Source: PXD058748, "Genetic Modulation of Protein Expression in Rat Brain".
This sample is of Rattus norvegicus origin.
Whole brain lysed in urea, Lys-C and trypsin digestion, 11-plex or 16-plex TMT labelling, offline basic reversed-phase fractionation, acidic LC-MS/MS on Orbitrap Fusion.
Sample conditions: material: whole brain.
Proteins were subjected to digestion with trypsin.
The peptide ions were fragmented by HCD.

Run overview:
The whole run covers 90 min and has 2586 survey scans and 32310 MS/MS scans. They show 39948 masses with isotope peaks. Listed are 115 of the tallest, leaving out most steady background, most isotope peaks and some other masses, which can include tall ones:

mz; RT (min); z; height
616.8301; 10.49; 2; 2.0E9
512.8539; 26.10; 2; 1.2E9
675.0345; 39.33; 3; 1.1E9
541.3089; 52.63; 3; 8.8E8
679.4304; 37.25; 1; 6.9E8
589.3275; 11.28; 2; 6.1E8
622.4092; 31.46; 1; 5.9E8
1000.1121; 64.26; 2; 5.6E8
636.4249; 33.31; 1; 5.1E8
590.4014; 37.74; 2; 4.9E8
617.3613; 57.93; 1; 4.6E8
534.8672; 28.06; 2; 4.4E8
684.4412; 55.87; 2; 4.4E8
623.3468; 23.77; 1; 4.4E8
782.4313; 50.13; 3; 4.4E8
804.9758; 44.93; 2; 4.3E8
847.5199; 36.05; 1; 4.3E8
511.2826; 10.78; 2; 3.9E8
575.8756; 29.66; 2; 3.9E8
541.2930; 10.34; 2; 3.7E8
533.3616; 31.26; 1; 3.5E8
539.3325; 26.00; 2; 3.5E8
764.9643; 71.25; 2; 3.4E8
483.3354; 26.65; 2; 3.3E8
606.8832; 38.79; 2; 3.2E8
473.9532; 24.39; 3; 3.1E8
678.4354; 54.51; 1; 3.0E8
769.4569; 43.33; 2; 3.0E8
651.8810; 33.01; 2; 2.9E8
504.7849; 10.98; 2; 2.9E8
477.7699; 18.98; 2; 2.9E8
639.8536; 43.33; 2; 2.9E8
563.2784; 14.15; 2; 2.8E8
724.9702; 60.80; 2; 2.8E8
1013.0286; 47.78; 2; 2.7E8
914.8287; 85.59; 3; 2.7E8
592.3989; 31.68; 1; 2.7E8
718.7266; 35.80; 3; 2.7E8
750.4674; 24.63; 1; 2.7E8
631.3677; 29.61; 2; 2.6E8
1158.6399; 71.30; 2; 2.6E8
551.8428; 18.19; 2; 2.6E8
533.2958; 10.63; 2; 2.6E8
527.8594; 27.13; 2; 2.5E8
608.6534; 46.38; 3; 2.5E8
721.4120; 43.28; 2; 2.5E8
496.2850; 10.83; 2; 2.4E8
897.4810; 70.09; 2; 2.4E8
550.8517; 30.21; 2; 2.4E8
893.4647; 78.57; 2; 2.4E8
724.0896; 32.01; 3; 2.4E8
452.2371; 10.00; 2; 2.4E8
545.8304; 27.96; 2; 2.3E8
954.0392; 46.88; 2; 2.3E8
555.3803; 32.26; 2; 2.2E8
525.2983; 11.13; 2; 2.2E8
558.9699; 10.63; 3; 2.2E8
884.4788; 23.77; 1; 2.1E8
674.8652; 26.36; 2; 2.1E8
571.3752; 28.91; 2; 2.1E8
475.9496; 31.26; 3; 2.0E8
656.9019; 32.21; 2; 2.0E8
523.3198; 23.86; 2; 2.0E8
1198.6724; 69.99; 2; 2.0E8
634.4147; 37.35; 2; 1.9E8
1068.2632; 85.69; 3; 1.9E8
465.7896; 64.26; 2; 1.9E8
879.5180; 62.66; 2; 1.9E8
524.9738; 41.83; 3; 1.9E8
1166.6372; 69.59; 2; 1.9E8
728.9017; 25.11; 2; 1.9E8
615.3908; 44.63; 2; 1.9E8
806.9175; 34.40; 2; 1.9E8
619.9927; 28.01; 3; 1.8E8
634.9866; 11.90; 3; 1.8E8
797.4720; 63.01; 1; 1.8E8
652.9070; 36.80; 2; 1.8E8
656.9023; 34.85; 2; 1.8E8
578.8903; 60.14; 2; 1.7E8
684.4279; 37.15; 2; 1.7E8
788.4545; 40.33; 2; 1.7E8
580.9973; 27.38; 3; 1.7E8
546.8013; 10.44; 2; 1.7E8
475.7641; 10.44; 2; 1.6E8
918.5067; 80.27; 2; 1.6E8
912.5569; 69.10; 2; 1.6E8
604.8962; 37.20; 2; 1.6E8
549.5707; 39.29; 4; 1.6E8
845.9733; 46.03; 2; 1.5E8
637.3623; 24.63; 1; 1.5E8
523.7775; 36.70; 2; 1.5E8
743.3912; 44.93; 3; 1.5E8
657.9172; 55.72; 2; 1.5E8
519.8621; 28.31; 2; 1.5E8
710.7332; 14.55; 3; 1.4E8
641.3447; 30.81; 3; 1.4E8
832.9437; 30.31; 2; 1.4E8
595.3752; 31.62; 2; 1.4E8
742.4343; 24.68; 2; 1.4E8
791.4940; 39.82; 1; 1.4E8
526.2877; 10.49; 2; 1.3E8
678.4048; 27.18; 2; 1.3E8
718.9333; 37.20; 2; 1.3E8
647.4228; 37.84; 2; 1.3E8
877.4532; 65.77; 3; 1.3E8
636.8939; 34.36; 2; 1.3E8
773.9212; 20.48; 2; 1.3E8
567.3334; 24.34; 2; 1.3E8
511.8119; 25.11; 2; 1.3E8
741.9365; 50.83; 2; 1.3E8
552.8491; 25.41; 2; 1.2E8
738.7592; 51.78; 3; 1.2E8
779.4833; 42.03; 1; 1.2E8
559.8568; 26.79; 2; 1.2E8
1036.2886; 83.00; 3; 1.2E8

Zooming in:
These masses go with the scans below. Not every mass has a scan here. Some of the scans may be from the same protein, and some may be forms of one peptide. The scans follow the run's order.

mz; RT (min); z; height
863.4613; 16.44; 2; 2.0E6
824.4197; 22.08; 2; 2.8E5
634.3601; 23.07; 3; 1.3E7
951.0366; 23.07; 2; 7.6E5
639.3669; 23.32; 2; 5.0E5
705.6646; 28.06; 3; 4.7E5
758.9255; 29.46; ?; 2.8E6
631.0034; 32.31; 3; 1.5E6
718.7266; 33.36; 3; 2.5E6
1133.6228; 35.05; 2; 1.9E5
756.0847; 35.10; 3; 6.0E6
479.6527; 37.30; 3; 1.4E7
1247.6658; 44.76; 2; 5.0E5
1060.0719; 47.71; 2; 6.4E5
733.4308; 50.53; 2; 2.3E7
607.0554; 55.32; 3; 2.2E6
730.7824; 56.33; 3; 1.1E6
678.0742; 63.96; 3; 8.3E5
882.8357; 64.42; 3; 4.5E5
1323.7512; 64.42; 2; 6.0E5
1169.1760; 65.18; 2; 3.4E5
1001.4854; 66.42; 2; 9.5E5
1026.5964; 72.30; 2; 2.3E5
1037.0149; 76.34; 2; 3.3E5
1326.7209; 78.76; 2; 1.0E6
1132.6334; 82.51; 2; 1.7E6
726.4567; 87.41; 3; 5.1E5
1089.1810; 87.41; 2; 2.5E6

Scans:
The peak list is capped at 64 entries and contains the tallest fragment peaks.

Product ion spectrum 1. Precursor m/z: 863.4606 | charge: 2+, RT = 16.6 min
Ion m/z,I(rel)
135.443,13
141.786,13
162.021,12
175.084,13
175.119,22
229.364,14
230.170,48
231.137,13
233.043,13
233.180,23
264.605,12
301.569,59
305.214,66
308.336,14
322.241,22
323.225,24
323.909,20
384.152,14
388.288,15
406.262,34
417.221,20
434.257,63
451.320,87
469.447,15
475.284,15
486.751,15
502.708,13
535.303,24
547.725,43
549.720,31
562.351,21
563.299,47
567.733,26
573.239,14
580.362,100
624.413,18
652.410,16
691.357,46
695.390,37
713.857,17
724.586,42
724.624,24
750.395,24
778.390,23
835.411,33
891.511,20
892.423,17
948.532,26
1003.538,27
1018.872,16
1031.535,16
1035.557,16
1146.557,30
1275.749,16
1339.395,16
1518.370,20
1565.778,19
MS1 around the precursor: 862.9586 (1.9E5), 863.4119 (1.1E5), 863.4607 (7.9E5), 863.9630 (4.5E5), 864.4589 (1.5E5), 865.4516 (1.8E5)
Peptide: (tmtpro)-EEQSGPVDEK(tmtpro) [0.99]
From: Vacuolar protein sorting 4 homolog B (Vps4b, A0ABK0L781)
Peaks accounted for: y(2) 580.36, y(1) 451.32, whole tag 305.21, b(1) 434.26, b(2) 563.30, b(3) 691.36, y(3) 695.39, a(1) 406.26, b(5) 835.41, b(8) 1146.56, a(7) 1003.54, y(6) 948.53, a(4) 750.40, a(2) 535.30, b(4) 778.39, y(2)-H2O 562.35, y(5) 891.51, y(7) 1035.56, b(7) 1031.54

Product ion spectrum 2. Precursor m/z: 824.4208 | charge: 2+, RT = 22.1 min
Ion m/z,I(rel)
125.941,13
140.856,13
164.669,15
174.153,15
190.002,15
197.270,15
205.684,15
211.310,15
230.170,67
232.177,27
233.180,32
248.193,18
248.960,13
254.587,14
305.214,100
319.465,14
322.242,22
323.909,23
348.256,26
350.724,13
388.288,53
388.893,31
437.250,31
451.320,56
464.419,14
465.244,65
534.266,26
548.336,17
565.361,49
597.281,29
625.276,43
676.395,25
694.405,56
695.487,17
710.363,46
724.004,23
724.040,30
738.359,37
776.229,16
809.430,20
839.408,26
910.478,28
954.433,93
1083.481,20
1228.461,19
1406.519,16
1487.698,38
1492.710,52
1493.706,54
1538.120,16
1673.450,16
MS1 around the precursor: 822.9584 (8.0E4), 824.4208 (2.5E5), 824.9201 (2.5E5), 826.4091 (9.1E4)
Peptide: (tmtpro)-C(cam)C(cam)LTDENK(tmtpro) [0.99]
From: DENN domain containing 10 (Dennd10, A0ABK0LUV8)
Peaks accounted for: whole tag 305.21, b(5) 954.43, b(1) 465.24, y(1) 451.32, y(3) 694.41, y(2) 565.36, a(3) 710.36, b(2) 625.28, b(3) 738.36, a(1) 437.25, a(2) 597.28, y(5) 910.48, b(4) 839.41, y(3)-H2O 676.40, b(6) 1083.48, y(4) 809.43, y(2)-NH3 548.34

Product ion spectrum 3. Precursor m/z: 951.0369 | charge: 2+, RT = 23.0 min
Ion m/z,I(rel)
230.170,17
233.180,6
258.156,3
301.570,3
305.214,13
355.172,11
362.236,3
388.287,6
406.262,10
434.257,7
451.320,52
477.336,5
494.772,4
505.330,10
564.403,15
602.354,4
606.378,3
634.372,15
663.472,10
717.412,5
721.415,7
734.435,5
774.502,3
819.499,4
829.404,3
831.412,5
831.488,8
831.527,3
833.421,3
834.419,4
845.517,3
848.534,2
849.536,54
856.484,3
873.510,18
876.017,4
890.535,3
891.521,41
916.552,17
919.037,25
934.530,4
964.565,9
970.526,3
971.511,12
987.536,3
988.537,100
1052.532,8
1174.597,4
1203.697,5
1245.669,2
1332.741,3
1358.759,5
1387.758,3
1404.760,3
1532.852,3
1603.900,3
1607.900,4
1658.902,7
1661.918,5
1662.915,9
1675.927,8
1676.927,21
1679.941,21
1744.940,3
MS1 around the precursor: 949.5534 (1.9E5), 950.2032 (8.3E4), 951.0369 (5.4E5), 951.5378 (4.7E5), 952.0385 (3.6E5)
Peptide: (tmtpro)-TVEM(ox)RDGEVIK(tmtpro) [0.99]
From: Glial fibrillary acidic protein (Gfap, P47819)
Peaks accounted for: b(6)-CH4SO 988.54, y(5) 849.54, y(1) 451.32, prec-CH4SO++ 919.04, b(5)-CH4SO 873.51, y(2) 564.40, b(3) 634.37, whole tag 305.21, b(2) 505.33, b(1) 406.26, y(3) 663.47, y(6) 964.57, b(6) 1052.53, y(8)-CH4SO 1203.70, a(2) 477.34, b(4)-CH4SO 717.41, b(8)-CH4SO 1174.60, y(4)-H2O 774.50, y(5)-H2O 831.53, y(9)-CH4SO 1332.74, a(3) 606.38

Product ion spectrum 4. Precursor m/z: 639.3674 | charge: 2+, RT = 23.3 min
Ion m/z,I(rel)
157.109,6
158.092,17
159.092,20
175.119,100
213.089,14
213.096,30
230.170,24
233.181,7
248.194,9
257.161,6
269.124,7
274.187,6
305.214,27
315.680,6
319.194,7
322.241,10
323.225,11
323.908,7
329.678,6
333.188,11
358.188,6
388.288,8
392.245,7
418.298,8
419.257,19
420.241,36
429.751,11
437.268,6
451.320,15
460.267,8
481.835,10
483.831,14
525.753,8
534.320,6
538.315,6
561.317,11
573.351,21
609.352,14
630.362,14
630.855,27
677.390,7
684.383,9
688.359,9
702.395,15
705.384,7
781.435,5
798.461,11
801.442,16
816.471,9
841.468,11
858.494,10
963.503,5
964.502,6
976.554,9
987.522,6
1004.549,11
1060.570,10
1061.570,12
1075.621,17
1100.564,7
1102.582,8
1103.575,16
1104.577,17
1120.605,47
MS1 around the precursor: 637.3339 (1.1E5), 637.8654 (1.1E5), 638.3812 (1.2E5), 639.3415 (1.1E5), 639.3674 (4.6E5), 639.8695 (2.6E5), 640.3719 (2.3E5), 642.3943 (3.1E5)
Peptide: (tmtpro)-DRELWVR [0.98]
From: Growth arrest-specific protein 7 (Gas7, A0A8I5ZM72)
Peaks accounted for: y(1) 175.12, b(1) 420.24, whole tag 305.21, prec-NH3++ 630.86, y(4) 573.35, imm(W) 159.09, y(1)-NH3 158.09, b(4)-NH3 801.44, y(5) 702.40, prec-H2O++ 630.36, b(5) 1004.55, y(6)-NH3 841.47, y(6)++ 429.75, y(6) 858.49, y(5)-H2O 684.38, a(5) 976.55, b(3)-NH3 688.36, y(3) 460.27, b(3) 705.38, a(1) 392.25, a(3) 677.39, y(2) 274.19, y(1)-H2O 157.11, y(2)-NH3 257.16, b(5)-NH3 987.52

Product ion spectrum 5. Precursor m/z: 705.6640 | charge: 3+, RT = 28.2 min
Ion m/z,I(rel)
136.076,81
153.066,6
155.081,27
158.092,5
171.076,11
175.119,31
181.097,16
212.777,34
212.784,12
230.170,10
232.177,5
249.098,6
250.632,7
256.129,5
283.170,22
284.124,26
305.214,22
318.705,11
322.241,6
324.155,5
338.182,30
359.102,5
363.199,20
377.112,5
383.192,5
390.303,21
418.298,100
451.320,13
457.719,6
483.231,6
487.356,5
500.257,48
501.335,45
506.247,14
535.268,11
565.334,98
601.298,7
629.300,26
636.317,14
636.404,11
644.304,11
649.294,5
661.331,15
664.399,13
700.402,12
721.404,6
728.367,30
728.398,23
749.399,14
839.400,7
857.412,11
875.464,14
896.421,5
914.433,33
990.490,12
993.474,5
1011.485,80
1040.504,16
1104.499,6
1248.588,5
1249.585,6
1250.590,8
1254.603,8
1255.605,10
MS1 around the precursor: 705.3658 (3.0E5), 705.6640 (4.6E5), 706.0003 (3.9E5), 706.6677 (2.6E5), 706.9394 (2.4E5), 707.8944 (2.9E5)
Peptide: (tmtpro)-IM(ox)YC(cam)TDPGEVEHSTR [0.99]
From: Seizure 6-like protein (Sez6l, D4AD89)
Peaks accounted for: b(1) 418.30, b(2) 565.33, imm(Y) 136.08, y(9) 1011.49, y(4) 500.26, b(2)-CH4SO 501.34, y(8) 914.43, y(1) 175.12, y(6) 728.37, int. PG 155.08, y(5) 629.30, int. PGE 284.12, b(3) 728.40, whole tag 305.21, a(1) 390.30, y(3) 363.20, b(6)-CH4SO 1040.50, y(9)++ 506.25, b(3)-CH4SO 664.40, a(3) 700.40, y(7) 857.41, y(4)++ 250.63, y(7)-H2O 839.40, b(6) 1104.50, y(8)++ 457.72, y(4)-NH3 483.23, y(1)-NH3 158.09, int. C(cam)TD-H2O 359.10, int. PGEVEH 649.29, int. PGEV 383.19, y(9)-H2O 993.47, int. C(cam)TD 377.11, y(8)-H2O 896.42

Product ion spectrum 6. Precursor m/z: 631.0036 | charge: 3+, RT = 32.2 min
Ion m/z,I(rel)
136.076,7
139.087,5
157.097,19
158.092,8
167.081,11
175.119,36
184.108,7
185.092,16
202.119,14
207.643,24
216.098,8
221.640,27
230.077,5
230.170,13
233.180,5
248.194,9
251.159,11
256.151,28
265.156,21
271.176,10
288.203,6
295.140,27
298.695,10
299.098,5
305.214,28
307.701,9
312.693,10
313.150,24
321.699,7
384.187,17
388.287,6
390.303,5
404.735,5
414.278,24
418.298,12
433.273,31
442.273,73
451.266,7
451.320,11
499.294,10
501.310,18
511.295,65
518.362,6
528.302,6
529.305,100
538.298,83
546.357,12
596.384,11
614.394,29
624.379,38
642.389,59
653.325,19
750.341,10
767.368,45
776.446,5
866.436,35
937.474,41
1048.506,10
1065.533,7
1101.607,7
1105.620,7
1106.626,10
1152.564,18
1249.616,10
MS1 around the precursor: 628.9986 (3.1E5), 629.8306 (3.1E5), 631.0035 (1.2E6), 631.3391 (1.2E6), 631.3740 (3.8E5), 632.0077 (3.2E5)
Peptide: (tmtpro)-HSLPSQAVNDSYLR [0.99]
From: Glutamate receptor ionotropic, NMDA 2A (Grin2a, Q00959)
Peaks accounted for: b(2) 529.31, y(4) 538.30, b(1) 442.27, b(2)-H2O 511.30, b(3) 642.39, y(6) 767.37, y(8) 937.47, b(3)-H2O 624.38, y(1) 175.12, y(7) 866.44, a(3) 614.39, whole tag 305.21, b(2)-H2O++ 256.15, int. PSQ-H2O 295.14, b(1)++ 221.64, int. PSQ 313.15, a(1) 414.28, b(2)++ 265.16, int. PS-CO 157.10, y(5) 653.33, y(10) 1152.56, a(2) 501.31, y(6)++ 384.19, int. PS 185.09, int. PS-H2O 167.08, y(9)-NH3 1048.51, b(8)-H2O 1106.63, y(11) 1249.62, b(3)-H2O++ 312.69, y(2)-NH3 271.18, y(6)-NH3 750.34, int. SQ 216.10, y(1)-NH3 158.09, imm(Y) 136.08, y(3) 451.27, b(3)++ 321.70, y(9) 1065.53, y(2) 288.20, b(5)-H2O++ 404.74, int. ND 230.08

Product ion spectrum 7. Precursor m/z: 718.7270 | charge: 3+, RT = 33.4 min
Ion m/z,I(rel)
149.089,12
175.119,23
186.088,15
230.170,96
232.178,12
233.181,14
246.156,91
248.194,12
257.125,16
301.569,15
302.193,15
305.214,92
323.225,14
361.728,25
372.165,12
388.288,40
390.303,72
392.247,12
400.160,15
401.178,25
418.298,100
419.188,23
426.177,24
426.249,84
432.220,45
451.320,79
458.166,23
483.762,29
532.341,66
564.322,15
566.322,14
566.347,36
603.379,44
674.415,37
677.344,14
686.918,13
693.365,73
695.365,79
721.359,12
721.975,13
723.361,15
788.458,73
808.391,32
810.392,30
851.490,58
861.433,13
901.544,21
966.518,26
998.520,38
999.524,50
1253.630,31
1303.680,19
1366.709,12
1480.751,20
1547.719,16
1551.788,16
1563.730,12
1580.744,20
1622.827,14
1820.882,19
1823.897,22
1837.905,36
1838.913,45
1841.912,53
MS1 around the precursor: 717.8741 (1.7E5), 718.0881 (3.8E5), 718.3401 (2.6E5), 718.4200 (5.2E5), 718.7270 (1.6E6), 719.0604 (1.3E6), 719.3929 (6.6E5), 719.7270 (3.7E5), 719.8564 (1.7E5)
Peptide: (tmtpro)-INAANIATDDERDK(tmtpro) [0.99]
From: Sodium/potassium-transporting ATPase subunit beta-2 (Atp1b2, P13638)
Peaks accounted for: b(1) 418.30, whole tag 305.21, y(4)++ 426.25, y(1) 451.32, b(5) 788.46, a(1) 390.30, b(2) 532.34, y(4) 851.49, b(3) 603.38, b(4) 674.42, y(2) 566.35, y(8) 1253.63, y(5)++ 483.76, y(5) 966.52, y(3)++ 361.73, int. DER 401.18, b(6) 901.54, y(10) 1480.75, b(10) 1303.68, y(11) 1551.79, int. NAA 257.13, int. NA 186.09, y(12) 1622.83, y(9) 1366.71

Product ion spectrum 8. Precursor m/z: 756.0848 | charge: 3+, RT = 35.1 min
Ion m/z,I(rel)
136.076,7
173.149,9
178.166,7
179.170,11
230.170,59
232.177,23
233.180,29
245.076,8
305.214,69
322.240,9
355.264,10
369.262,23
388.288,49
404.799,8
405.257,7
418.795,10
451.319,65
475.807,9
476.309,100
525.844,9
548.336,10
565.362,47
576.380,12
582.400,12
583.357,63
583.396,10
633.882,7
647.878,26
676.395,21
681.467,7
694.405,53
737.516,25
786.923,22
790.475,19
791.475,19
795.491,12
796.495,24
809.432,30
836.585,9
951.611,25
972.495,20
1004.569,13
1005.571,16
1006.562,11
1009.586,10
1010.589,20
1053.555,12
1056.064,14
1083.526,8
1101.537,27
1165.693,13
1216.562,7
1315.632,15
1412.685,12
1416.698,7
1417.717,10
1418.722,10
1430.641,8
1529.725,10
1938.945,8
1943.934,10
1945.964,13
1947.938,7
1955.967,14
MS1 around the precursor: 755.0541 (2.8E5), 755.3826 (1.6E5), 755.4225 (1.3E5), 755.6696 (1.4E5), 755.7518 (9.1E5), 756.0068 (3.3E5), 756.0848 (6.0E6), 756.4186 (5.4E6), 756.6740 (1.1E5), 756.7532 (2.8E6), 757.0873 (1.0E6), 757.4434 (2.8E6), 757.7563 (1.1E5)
Peptide: (tmtpro)-K(tmtpro)VDVDEYDENK(tmtpro) [0.99]
From: Actin-related protein 2/3 complex subunit 5 (Arpc5, Q4KLF8)
Peaks accounted for: b(3)++ 476.31, whole tag 305.21, y(1) 451.32, b(5)++ 583.36, y(3) 694.41, y(2) 565.36, y(4) 809.43, y(6) 1101.54, b(6)++ 647.88, b(3) 951.61, b(1) 737.52, b(1)++ 369.26, b(8)++ 786.92, y(3)-H2O 676.40, y(5) 972.50, y(8) 1315.63, y(2)-NH3 548.34, b(2)++ 418.80, y(10) 1529.73, b(2) 836.59, b(4)++ 525.84, y(6)-H2O 1083.53, int. DE 245.08, y(7) 1216.56, imm(Y) 136.08

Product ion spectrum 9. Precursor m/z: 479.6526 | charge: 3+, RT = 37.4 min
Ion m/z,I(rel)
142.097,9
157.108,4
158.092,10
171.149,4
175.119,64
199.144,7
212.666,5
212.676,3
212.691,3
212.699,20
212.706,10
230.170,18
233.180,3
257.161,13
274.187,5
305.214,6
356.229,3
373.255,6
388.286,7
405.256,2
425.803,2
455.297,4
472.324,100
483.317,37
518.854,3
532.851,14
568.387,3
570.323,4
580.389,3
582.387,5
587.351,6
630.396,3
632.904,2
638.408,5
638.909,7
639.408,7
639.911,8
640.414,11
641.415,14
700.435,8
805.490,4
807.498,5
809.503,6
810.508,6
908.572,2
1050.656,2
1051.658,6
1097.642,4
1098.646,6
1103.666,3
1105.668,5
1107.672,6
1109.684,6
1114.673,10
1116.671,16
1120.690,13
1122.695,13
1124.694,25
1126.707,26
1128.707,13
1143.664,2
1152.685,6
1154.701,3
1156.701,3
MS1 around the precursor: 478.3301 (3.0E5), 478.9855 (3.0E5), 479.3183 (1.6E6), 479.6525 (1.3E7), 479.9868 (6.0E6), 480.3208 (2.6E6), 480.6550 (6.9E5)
Peptide: (tmtpro)-K(tmtpro)LDVVVR [0.95]
From: Neurabin-2 (Ppp1r9b, O35274)
Peaks accounted for: y(4) 472.32, y(1) 175.12, b(3)++ 483.32, b(4)++ 532.85, y(2)-NH3 257.16, y(1)-NH3 158.09, y(6) 700.44, int. VV 199.14, whole tag 305.21, y(3) 373.26, y(5) 587.35, y(2) 274.19, b(5)++ 582.39, y(1)-H2O 157.11, int. VV-CO 171.15, y(5)-NH3 570.32, y(4)-NH3 455.30, y(3)-NH3 356.23, b(2)++ 425.80

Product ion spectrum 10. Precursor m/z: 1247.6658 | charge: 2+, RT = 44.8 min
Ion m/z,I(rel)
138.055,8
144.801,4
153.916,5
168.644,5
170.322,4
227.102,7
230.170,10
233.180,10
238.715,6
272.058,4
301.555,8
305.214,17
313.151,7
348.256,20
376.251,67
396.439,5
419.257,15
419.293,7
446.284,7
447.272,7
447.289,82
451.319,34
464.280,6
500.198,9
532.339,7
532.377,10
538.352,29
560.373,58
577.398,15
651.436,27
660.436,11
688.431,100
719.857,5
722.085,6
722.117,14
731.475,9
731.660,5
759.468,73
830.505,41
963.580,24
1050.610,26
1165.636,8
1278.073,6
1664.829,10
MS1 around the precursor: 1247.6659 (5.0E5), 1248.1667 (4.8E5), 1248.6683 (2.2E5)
Peptide: (tmtpro)-AALQAAPESADDSPSQLSK(tmtpro) [0.99]
From: Forkhead box O3a (Predicted) (Foxo3, A6K6Z2)
Peaks accounted for: b(4) 688.43, b(2) 447.29, b(5) 759.47, b(1) 376.25, b(3) 560.37, b(6) 830.51, y(1) 451.32, y(2) 538.35, y(3) 651.44, y(7) 1050.61, y(6) 963.58, a(1) 348.26, whole tag 305.21, a(4) 660.44, a(3) 532.38, y(13) 1664.83, int. PESAD 500.20, a(5) 731.48, y(8) 1165.64, a(2) 419.29, int. PE 227.10, int. PSQ 313.15

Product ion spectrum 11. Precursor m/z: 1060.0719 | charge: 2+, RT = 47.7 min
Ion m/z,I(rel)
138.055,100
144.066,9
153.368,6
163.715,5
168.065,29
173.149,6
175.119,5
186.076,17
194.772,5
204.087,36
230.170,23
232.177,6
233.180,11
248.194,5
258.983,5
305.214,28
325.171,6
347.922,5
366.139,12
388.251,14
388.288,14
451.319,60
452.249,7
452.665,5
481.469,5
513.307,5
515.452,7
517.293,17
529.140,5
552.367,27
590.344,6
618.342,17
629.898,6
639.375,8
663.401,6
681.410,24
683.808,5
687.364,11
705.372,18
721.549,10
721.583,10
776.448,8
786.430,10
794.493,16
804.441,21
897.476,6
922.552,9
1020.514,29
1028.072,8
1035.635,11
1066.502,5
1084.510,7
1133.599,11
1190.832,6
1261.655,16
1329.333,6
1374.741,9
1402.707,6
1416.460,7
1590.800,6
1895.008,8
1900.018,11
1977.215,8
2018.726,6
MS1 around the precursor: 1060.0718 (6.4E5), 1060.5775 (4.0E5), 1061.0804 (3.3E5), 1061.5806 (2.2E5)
Peptide: (tmtpro)-M(ox)ETSVSEIQIETK(tmtpro) [0.99]
From: A-kinase anchor protein 5 (Akap5, P24587)
Peaks accounted for: y(1) 451.32, b(7)-CH4SO 1020.51, whole tag 305.21, y(2) 552.37, y(3) 681.41, b(5)-CH4SO 804.44, b(4)-CH4SO 705.37, b(3)-CH4SO 618.34, b(2)-CH4SO 517.29, b(9)-CH4SO 1261.66, y(4) 794.49, y(6) 1035.64, b(8)-CH4SO 1133.60, b(10)-CH4SO 1374.74, y(5) 922.55, prec-CH4SO++ 1028.07, b(7) 1084.51, b(1) 452.25, y(3)-H2O 663.40, b(7)-H2O 1066.50

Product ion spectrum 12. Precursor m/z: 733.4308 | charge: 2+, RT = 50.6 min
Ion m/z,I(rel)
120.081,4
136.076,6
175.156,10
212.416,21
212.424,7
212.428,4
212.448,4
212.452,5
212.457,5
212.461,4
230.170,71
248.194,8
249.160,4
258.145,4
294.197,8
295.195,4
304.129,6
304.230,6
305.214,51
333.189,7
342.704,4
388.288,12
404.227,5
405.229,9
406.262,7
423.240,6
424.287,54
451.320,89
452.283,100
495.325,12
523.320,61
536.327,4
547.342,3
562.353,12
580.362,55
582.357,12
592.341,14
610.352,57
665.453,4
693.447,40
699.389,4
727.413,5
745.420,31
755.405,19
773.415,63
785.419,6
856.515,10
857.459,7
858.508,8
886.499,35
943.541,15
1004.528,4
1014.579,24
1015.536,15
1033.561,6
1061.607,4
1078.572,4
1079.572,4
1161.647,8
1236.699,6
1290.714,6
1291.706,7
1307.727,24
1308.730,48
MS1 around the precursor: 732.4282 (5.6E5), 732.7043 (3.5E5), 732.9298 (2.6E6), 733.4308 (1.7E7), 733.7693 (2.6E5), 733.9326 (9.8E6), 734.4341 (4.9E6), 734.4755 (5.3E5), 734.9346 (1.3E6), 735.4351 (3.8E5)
Peptide: (tmtpro)-FASYIEK(tmtpro) [0.99]
From: Glial fibrillary acidic protein (Gfap, P47819)
Peaks accounted for: b(1) 452.28, y(1) 451.32, b(4) 773.42, b(2) 523.32, b(3) 610.35, y(2) 580.36, a(1) 424.29, whole tag 305.21, y(3) 693.45, b(5) 886.50, a(4) 745.42, y(6) 1014.58, b(4)-H2O 755.41, y(5) 943.54, b(6) 1015.54, b(3)-H2O 592.34, a(2) 495.33, y(2)-H2O 562.35, a(3) 582.36, y(4) 856.52, a(5) 858.51, imm(Y) 136.08, imm(F) 120.08

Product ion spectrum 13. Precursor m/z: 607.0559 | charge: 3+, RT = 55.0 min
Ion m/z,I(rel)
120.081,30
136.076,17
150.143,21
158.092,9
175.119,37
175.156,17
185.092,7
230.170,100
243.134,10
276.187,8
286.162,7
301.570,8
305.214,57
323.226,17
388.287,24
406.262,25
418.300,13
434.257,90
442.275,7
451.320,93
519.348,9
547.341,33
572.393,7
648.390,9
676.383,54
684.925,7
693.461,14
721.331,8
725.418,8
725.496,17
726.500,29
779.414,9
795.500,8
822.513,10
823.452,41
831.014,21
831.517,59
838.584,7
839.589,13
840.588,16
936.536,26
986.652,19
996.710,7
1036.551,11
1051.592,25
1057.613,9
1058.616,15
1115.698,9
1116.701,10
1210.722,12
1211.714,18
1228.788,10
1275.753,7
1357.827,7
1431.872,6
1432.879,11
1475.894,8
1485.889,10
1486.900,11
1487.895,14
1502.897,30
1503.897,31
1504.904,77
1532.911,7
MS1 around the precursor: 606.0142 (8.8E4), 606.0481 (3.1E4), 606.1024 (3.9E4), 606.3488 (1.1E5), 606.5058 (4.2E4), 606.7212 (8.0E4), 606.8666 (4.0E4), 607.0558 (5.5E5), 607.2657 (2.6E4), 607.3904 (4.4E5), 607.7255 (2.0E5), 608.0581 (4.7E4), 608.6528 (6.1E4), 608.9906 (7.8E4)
Peptide: (tmtpro)-EIEFLK(tmtpro)K(tmtpro) [0.60]; else (tmtpro)-ELEFLK(tmtpro)K(tmtpro) [0.35]
These differ only by I and L, which have the same mass.
From: Neurabin-2 (Ppp1r9b, O35274) (or a close relative)
Peaks accounted for (best match): y(1) 451.32, b(1) 434.26, whole tag 305.21, b(3) 676.38, b(4) 823.45, b(2) 547.34, imm(F) 120.08, b(5) 936.54, a(1) 406.26, y(6)++ 693.46, a(2) 519.35, a(3) 648.39, y(4)++ 572.39, b(6)++ 684.93, y(3) 996.71

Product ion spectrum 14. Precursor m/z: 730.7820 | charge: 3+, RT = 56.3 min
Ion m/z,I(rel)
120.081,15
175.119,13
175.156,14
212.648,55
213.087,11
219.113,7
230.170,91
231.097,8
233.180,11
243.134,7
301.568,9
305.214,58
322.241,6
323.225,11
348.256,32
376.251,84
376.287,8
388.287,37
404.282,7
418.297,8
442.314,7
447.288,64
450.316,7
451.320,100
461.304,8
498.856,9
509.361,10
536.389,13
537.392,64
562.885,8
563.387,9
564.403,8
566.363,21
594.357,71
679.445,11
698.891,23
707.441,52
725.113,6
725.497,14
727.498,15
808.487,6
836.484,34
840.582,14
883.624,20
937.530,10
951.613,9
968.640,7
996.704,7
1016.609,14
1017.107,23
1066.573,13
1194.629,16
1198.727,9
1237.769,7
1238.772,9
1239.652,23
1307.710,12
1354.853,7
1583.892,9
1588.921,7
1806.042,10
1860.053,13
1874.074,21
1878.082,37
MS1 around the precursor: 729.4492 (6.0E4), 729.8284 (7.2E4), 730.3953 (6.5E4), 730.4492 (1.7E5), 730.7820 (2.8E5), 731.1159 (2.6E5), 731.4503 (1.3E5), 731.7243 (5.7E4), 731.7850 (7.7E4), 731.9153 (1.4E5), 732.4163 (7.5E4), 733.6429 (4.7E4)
Peptide: (tmtpro)-AAFLETEQLK(tmtpro)K(tmtpro) [0.99]
From: CD166 antigen (Alcam, O35112)
Peaks accounted for: y(1) 451.32, b(1) 376.25, b(3) 594.36, b(2) 447.29, whole tag 305.21, b(4) 707.44, b(5) 836.48, a(1) 348.26, a(3) 566.36, y(2) 883.62, b(8) 1194.63, imm(F) 120.08, b(7) 1066.57, b(9) 1307.71, a(4) 679.45, int. ET-H2O 213.09, b(6) 937.53, y(4)++ iso1 563.39, y(3)++ 498.86, y(4)++ 562.89, int. ET 231.10, y(2)++ 442.31, y(3) 996.70, y(6) 1354.85, int. AF 219.11, int. LE 243.13, prec-NH3+++ 725.11, a(5) 808.49

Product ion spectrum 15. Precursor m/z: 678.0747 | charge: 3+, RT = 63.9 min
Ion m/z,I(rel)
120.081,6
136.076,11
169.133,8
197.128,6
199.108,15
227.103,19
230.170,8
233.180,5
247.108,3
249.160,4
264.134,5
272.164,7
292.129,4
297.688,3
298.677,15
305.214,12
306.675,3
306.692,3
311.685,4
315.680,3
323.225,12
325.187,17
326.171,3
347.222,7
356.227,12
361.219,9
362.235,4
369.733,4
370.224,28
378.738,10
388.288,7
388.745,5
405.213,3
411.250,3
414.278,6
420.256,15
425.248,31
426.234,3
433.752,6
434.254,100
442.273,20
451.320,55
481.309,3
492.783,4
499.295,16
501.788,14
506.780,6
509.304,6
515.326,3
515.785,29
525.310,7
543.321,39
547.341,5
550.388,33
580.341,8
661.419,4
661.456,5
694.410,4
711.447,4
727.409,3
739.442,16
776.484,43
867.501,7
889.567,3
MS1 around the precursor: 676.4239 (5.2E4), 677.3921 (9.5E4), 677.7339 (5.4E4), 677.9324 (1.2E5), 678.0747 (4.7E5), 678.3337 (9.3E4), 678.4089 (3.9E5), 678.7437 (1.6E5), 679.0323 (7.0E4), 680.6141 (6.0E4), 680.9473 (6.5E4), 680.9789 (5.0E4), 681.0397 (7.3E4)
Peptide: (tmtpro)-HTPVQYLLPEVK(tmtpro) [0.99]
From: protein-serine/threonine phosphatase (Ctdsp1, A0A8I6ACZ1)
Peaks accounted for: b(5)++ 434.25, y(1) 451.32, y(4) 776.48, b(2) 543.32, y(2) 550.39, b(5)-H2O++ 425.25, b(6)++ 515.79, b(4)++ 370.22, b(1) 442.27, int. PE 227.10, int. PVQ 325.19, b(4) 739.44, int. TP 199.11, whole tag 305.21, imm(Y) 136.08, b(4)-H2O++ 361.22, int. PV-CO 169.13, b(5) 867.50, b(2)++ 272.16, b(2)-H2O 525.31, int. PV 197.13, a(1) 414.28, b(6)-H2O++ 506.78, y(4)++ 388.75, int. QY-CO 264.13, b(3)-H2O++ 311.69, int. QY 292.13, y(3)-H2O 661.42, a(4) 711.45, a(2) 515.33, y(5) 889.57, int. PEV 326.17, int. TPVQ 426.23, int. QYL 405.21

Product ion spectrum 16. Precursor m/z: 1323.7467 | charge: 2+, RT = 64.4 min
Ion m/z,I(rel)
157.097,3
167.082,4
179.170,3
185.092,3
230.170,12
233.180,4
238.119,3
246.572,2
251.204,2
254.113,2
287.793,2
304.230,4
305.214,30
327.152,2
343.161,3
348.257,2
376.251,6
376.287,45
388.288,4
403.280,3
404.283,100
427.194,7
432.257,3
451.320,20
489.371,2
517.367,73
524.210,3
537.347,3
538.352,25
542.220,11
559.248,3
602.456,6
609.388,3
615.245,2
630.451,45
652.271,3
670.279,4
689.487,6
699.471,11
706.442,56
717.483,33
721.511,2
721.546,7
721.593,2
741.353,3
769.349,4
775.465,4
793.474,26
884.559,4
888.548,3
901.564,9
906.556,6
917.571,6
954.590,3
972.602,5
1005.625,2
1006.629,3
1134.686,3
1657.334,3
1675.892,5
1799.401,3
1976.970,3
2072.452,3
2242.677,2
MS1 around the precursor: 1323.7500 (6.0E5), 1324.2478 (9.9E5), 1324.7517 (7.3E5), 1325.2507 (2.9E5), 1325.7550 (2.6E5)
Peptide: (tmtpro)-VLLSPSAPSGGQDQVLSPASK(tmtpro) [0.99]
From: Tumor protein p53 binding protein, 2 (Tp53bp2, A0A8I6AMB5)
Peaks accounted for: b(1) 404.28, b(2) 517.37, y(4) 706.44, a(1) 376.29, b(3) 630.45, b(4) 717.48, whole tag 305.21, y(5) 793.47, y(2) 538.35, y(1) 451.32, int. PSGGQD 542.22, b(4)-H2O 699.47, b(6) 901.56, int. PSGGQ 427.19, y(6) 906.56, a(4) 689.49, a(3) 602.46, b(7) 972.60, y(5)-H2O 775.47, int. SP-H2O 167.08, b(7)-H2O 954.59, y(3) 609.39, int. SP-CO 157.10, int. SP 185.09, int. DQV 343.16, y(6)-H2O 888.55, y(7) 1005.63, a(2) 489.37

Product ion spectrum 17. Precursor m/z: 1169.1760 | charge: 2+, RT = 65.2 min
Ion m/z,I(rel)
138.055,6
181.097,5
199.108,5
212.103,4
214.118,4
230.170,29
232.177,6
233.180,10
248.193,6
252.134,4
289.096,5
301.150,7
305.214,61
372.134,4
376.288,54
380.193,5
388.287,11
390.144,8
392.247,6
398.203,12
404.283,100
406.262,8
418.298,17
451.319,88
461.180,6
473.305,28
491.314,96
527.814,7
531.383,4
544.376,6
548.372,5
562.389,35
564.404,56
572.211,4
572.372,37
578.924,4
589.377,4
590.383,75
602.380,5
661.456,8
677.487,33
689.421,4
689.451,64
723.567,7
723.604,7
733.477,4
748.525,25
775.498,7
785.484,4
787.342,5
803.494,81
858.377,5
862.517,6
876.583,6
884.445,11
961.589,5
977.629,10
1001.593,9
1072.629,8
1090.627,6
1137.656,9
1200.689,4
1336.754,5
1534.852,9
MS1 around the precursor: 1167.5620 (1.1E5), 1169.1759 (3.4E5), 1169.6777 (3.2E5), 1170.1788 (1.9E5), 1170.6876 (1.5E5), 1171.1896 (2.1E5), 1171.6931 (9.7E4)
Peptide: (tmtpro)-VSVVNPTAQC(cam)TQALLK(tmtpro) [0.99]
From: Glypican 4 (Gpc4, Q642B0)
Peaks accounted for: b(1) 404.28, b(2) 491.31, y(1) 451.32, b(5) 803.49, b(3) 590.38, b(4) 689.45, whole tag 305.21, y(2) 564.40, a(1) 376.29, b(3)-H2O 572.37, a(3) 562.39, y(3) 677.49, b(2)-H2O 473.31, y(4) 748.53, int. PTAQ 398.20, y(6) 977.63, y(11) 1534.85, y(7) 1137.66, b(7) 1001.59, a(4) 661.46, int. QC(cam)T 390.14, b(8) 1072.63, int. TAQ 301.15, a(5) 775.50, int. TAQC(cam) 461.18, y(5) 876.58, int. PT-H2O 181.10, int. QC(cam) 289.10, int. PT 199.11, y(9) 1336.75, int. QC(cam)T-H2O 372.13, b(9) 1200.69, int. NP 212.10, b(5)-H2O 785.48, int. VN 214.12

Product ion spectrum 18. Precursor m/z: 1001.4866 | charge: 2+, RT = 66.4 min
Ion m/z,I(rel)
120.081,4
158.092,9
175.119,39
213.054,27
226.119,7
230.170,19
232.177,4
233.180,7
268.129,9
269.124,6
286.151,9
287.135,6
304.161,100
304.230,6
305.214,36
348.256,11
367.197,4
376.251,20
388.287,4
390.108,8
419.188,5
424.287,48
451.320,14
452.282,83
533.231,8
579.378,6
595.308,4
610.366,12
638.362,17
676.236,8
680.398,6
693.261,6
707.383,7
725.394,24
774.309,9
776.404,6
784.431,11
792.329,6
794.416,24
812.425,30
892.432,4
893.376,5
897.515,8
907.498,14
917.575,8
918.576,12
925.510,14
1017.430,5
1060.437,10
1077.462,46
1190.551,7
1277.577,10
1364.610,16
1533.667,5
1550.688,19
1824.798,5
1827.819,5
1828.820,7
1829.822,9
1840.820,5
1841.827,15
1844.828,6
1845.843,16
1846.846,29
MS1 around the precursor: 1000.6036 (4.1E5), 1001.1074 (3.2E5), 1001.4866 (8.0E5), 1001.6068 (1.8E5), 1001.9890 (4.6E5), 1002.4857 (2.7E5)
Peptide: (tmtpro)-FWSSLPSTVC(cam)NDER [0.99]
From: Glypican 4 (Gpc4, Q642B0)
Peaks accounted for: y(2) 304.16, b(1) 452.28, a(1) 424.29, y(9) 1077.46, y(1) 175.12, whole tag 305.21, b(4) 812.43, b(4)-H2O 794.42, b(3) 725.39, y(13) 1550.69, b(2) 638.36, y(12) 1364.61, b(5)-H2O 907.50, b(5) 925.51, a(2) 610.37, a(4) 784.43, y(11) 1277.58, y(9)-NH3 1060.44, y(1)-NH3 158.09, y(2)-H2O 286.15, y(5)-NH3 676.24, a(5) 897.52, int. C(cam)ND 390.11, y(4) 533.23, b(3)-H2O 707.38, y(10) 1190.55, y(6) 792.33, y(2)-NH3 287.14, y(5) 693.26, y(7) 893.38, y(3) 419.19, y(13)-NH3 1533.67, imm(F) 120.08

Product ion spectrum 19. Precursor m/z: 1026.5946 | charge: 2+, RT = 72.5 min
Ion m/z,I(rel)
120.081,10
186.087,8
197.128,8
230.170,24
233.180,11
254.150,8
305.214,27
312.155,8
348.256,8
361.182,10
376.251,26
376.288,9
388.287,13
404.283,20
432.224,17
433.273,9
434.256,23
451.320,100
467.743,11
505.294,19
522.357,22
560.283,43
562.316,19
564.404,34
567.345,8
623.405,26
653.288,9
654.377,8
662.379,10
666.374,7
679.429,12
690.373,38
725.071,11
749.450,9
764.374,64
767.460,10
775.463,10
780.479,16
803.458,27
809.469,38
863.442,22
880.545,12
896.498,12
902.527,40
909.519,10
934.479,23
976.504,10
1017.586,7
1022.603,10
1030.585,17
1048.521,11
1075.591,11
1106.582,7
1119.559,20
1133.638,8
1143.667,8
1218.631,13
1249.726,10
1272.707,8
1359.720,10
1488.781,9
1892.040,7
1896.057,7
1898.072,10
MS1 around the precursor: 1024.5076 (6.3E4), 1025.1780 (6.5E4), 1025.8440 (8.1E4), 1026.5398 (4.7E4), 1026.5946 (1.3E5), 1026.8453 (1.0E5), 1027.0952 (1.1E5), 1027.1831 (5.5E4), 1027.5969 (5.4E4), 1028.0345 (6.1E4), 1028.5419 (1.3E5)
Peptide: (tmtpro)-EQQLVQLETDLK(tmtpro) [0.99]
From: RUN and FYVE domain containing 2 (Rufy2, A0A0G2K4D6)
Peaks accounted for: y(1) 451.32, b(5) 902.53, b(3) 690.37, y(2) 564.40, whole tag 305.21, b(4) 803.46, b(1) 434.26, b(2) 562.32, b(6) 1030.59, y(4) 780.48, y(3) 679.43, a(3) 662.38, y(6) 1022.60, y(8) 1249.73, y(5) 909.52, a(4) 775.46, b(10) 1488.78, y(7)-NH3 1133.64, b(8) 1272.71, b(7) 1143.67, prec-H2O++ 1017.59

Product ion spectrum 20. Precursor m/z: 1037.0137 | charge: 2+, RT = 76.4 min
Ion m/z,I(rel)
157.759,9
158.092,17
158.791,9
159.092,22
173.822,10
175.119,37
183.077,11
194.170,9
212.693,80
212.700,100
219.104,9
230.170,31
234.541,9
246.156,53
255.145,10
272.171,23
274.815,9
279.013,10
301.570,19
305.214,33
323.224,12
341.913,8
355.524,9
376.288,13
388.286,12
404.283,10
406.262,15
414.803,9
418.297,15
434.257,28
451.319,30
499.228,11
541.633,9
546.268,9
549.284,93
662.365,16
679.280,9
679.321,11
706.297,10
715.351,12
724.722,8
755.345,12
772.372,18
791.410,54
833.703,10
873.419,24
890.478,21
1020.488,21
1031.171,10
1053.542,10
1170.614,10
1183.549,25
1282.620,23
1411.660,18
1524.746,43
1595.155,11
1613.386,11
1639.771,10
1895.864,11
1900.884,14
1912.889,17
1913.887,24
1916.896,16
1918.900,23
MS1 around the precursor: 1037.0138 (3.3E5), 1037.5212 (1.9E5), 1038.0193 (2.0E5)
Peptide: (tmtpro)-EDIEVYFTGPGWEAR [0.99]
From: Transcription factor p65 (Rela, Q7TQN4)
Peaks accounted for: b(2) 549.28, b(4) 791.41, y(2) 246.16, y(13) 1524.75, y(1) 175.12, whole tag 305.21, b(1) 434.26, y(10) 1183.55, y(8) 873.42, y(11) 1282.62, imm(W) 159.09, y(9) 1020.49, b(5) 890.48, y(12) 1411.66, y(7) 772.37, y(1)-NH3 158.09, b(3) 662.37, a(1) 406.26, y(7)-NH3 755.35, y(6) 715.35, y(14) 1639.77, b(6) 1053.54

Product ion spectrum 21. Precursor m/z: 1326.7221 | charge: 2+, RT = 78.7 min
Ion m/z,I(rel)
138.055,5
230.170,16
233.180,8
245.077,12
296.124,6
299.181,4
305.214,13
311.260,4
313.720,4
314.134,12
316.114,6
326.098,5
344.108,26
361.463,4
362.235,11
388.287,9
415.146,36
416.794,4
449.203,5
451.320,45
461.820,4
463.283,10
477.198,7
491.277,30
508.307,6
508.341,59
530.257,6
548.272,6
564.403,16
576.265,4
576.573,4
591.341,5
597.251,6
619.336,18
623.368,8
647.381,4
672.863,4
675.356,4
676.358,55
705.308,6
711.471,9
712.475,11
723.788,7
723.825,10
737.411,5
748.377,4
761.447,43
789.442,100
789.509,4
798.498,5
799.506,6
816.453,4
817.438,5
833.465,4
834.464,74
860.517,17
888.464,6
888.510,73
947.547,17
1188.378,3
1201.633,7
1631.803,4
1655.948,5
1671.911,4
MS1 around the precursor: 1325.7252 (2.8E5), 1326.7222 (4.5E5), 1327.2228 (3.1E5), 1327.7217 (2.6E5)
Peptide: (tmtpro)-GEQGLVPTDYVEILPNDGK(tmtpro) [0.99]
From: Sorting nexin 9 (Snx9, A0A8I6A3C7)
Peaks accounted for: b(5) 789.44, y(5) 834.46, b(6) 888.51, y(2) 508.34, b(4) 676.36, y(1) 451.32, a(5) 761.45, b(2) 491.28, b(3) 619.34, y(6) 947.55, a(6) 860.52, whole tag 305.21, int. PTD 314.13, b(1) 362.24, a(2) 463.28, y(3) 623.37, int. PTDY 477.20, b(9) 1201.63, int. PTDYVE 705.31, int. PTD-H2O 296.12, a(3) 591.34, y(5)-NH3 817.44, y(4) 737.41, int. PTDYV 576.27, y(5)-H2O 816.45

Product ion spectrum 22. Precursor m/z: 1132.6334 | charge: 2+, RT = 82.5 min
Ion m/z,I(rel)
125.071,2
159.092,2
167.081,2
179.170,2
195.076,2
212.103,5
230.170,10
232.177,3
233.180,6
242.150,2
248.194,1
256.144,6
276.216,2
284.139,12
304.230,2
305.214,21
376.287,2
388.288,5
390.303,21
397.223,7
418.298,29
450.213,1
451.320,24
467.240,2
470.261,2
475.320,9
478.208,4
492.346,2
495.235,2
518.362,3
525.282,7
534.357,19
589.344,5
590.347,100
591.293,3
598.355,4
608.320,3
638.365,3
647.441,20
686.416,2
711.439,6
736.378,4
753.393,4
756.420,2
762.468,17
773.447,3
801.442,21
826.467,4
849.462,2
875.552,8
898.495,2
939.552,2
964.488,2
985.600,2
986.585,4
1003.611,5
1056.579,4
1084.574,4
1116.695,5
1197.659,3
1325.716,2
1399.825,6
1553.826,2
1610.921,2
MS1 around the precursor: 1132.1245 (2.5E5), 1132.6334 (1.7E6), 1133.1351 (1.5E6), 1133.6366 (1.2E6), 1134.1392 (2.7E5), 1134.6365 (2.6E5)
Peptide: (tmtpro)-IGDPNPWLQIDLM(ox)K(tmtpro) [0.99]
From: Contactin-associated protein 1 (Cntnap1, P97846)
Peaks accounted for: b(3) 590.35, b(1) 418.30, y(1) 451.32, a(1) 390.30, b(5) 801.44, whole tag 305.21, y(3)-CH4SO 647.44, y(2)-CH4SO 534.36, y(4)-CH4SO 762.47, int. PW 284.14, b(2) 475.32, y(5)-CH4SO 875.55, int. PWL 397.22, int. PWLQ 525.28, y(9)-CH4SO 1399.83, int. PW-CO 256.14, y(3) 711.44, y(6)-CH4SO 1003.61, int. PN 212.10, y(7)-CH4SO 1116.70, a(7) 1056.58, int. PWLQID 753.39, y(4) 826.47, b(7) 1084.57, y(2) 598.36, int. PNPWLQ 736.38, a(5) 773.45, b(8) 1197.66, int. PWLQI 638.37, int. PNPWL 608.32, imm(W) 159.09, b(6) 898.50, y(11)-CH4SO 1610.92, int. PNPW 495.24, int. LQ 242.15, b(9) 1325.72, y(5) 939.55, int. LQID 470.26, b(11) 1553.83

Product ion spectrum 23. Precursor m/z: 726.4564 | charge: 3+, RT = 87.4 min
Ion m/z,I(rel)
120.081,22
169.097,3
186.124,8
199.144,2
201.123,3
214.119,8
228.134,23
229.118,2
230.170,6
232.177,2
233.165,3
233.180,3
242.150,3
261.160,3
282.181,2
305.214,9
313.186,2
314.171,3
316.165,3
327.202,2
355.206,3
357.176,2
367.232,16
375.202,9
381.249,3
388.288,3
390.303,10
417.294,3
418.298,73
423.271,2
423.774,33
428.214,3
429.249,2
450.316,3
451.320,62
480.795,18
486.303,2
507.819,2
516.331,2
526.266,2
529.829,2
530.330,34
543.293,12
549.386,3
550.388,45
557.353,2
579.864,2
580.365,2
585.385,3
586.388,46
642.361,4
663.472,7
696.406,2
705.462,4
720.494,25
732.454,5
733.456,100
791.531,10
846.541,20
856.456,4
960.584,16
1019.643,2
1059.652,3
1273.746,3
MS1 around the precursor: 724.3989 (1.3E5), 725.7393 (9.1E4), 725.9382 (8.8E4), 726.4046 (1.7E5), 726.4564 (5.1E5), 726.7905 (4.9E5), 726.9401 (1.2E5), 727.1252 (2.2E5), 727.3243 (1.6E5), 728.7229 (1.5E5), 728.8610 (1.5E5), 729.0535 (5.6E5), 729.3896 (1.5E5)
Peptide: (tmtpro)-IPAFLNVVDIAGLVK(tmtpro) [0.99]
From: Obg-like ATPase 1 (Ola1, A0JPJ7)
Peaks accounted for: b(4) 733.46, b(1) 418.30, y(1) 451.32, b(3) 586.39, y(2) 550.39, y(4) 720.49, int. LN 228.13, imm(F) 120.08, b(5) 846.54, b(6) 960.58, int. PAFLN 543.29, y(5) 791.53, a(1) 390.30, int. FLN 375.20, whole tag 305.21, int. NV-CO 186.12, int. NV 214.12, y(3) 663.47, a(4) 705.46, int. PAFLNV 642.36, int. NVVD 428.21, int. VVD 314.17, b(7) 1059.65, int. PA 169.10, b(9) 1273.75, int. DI-CO 201.12, int. FL-CO 233.17, int. IAG 242.15, int. PAF 316.17, int. FL 261.16, int. LNV 327.20, int. PAFL 429.25, int. DI 229.12, int. DIAG 357.18, int. NVV 313.19, y(7) 1019.64, int. VV 199.14

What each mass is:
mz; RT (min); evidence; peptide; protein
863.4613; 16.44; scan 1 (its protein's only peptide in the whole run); (tmtpro)-EEQSGPVDEK(tmtpro); Vps4b (rests on one peptide)
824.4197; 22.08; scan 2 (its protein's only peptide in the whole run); (tmtpro)-C(cam)C(cam)LTDENK(tmtpro); Dennd10 (rests on one peptide)
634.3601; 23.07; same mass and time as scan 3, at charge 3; (tmtpro)-TVEM(ox)RDGEVIK(tmtpro); Gfap
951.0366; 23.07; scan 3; (tmtpro)-TVEM(ox)RDGEVIK(tmtpro); Gfap
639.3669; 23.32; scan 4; (tmtpro)-DRELWVR; Gas7
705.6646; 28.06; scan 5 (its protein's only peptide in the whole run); (tmtpro)-IM(ox)YC(cam)TDPGEVEHSTR; Sez6l (rests on one peptide)
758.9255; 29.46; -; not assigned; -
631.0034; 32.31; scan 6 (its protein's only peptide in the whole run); (tmtpro)-HSLPSQAVNDSYLR; Grin2a (rests on one peptide)
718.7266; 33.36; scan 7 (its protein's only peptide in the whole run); (tmtpro)-INAANIATDDERDK(tmtpro); Atp1b2 (rests on one peptide)
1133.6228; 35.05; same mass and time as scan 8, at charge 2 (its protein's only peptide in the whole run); (tmtpro)-K(tmtpro)VDVDEYDENK(tmtpro); Arpc5 (rests on one peptide)
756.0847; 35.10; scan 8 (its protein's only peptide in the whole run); (tmtpro)-K(tmtpro)VDVDEYDENK(tmtpro); Arpc5 (rests on one peptide)
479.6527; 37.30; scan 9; (tmtpro)-K(tmtpro)LDVVVR; Ppp1r9b
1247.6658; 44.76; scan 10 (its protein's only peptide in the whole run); (tmtpro)-AALQAAPESADDSPSQLSK(tmtpro); Foxo3 (rests on one peptide)
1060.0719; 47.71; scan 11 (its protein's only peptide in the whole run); (tmtpro)-M(ox)ETSVSEIQIETK(tmtpro); Akap5 (rests on one peptide)
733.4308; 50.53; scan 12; (tmtpro)-FASYIEK(tmtpro); Gfap
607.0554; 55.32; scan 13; (tmtpro)-EIEFLK(tmtpro)K(tmtpro) (I or L uncertain); Ppp1r9b (or a close relative)
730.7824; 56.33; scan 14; (tmtpro)-AAFLETEQLK(tmtpro)K(tmtpro); Alcam
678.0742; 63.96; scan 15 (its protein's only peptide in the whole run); (tmtpro)-HTPVQYLLPEVK(tmtpro); Ctdsp1 (rests on one peptide)
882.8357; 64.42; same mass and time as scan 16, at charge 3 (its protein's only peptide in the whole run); (tmtpro)-VLLSPSAPSGGQDQVLSPASK(tmtpro); Tp53bp2 (rests on one peptide)
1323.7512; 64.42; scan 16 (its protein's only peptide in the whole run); (tmtpro)-VLLSPSAPSGGQDQVLSPASK(tmtpro); Tp53bp2 (rests on one peptide)
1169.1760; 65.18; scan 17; (tmtpro)-VSVVNPTAQC(cam)TQALLK(tmtpro); Gpc4
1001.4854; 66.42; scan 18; (tmtpro)-FWSSLPSTVC(cam)NDER; Gpc4
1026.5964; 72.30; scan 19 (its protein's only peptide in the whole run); (tmtpro)-EQQLVQLETDLK(tmtpro); Rufy2 (rests on one peptide)
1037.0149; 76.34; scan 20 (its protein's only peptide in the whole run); (tmtpro)-EDIEVYFTGPGWEAR; Rela (rests on one peptide)
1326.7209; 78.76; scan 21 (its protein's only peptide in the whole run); (tmtpro)-GEQGLVPTDYVEILPNDGK(tmtpro); Snx9 (rests on one peptide)
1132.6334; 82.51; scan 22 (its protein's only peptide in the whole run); (tmtpro)-IGDPNPWLQIDLM(ox)K(tmtpro); Cntnap1 (rests on one peptide)
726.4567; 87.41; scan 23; (tmtpro)-IPAFLNVVDIAGLVK(tmtpro); Ola1
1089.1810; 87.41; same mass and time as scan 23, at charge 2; (tmtpro)-IPAFLNVVDIAGLVK(tmtpro); Ola1

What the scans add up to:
- Scans 3 and 12: 2 peptides of Glial fibrillary acidic protein (Gfap, P47819). These scans cover residues 78-84 and 410-420 of its 430 residues.
- Scans 9 and 13: 2 peptides of Neurabin-2 (Ppp1r9b, O35274). These scans cover residues 182-188 and 769-775 of its 817 residues. 1 of the peptides could also come from a close relative.
- Scans 17 and 18: 2 peptides of Glypican 4 (Gpc4, Q642B0). These scans cover residues 235-250 and 399-412 of its 557 residues.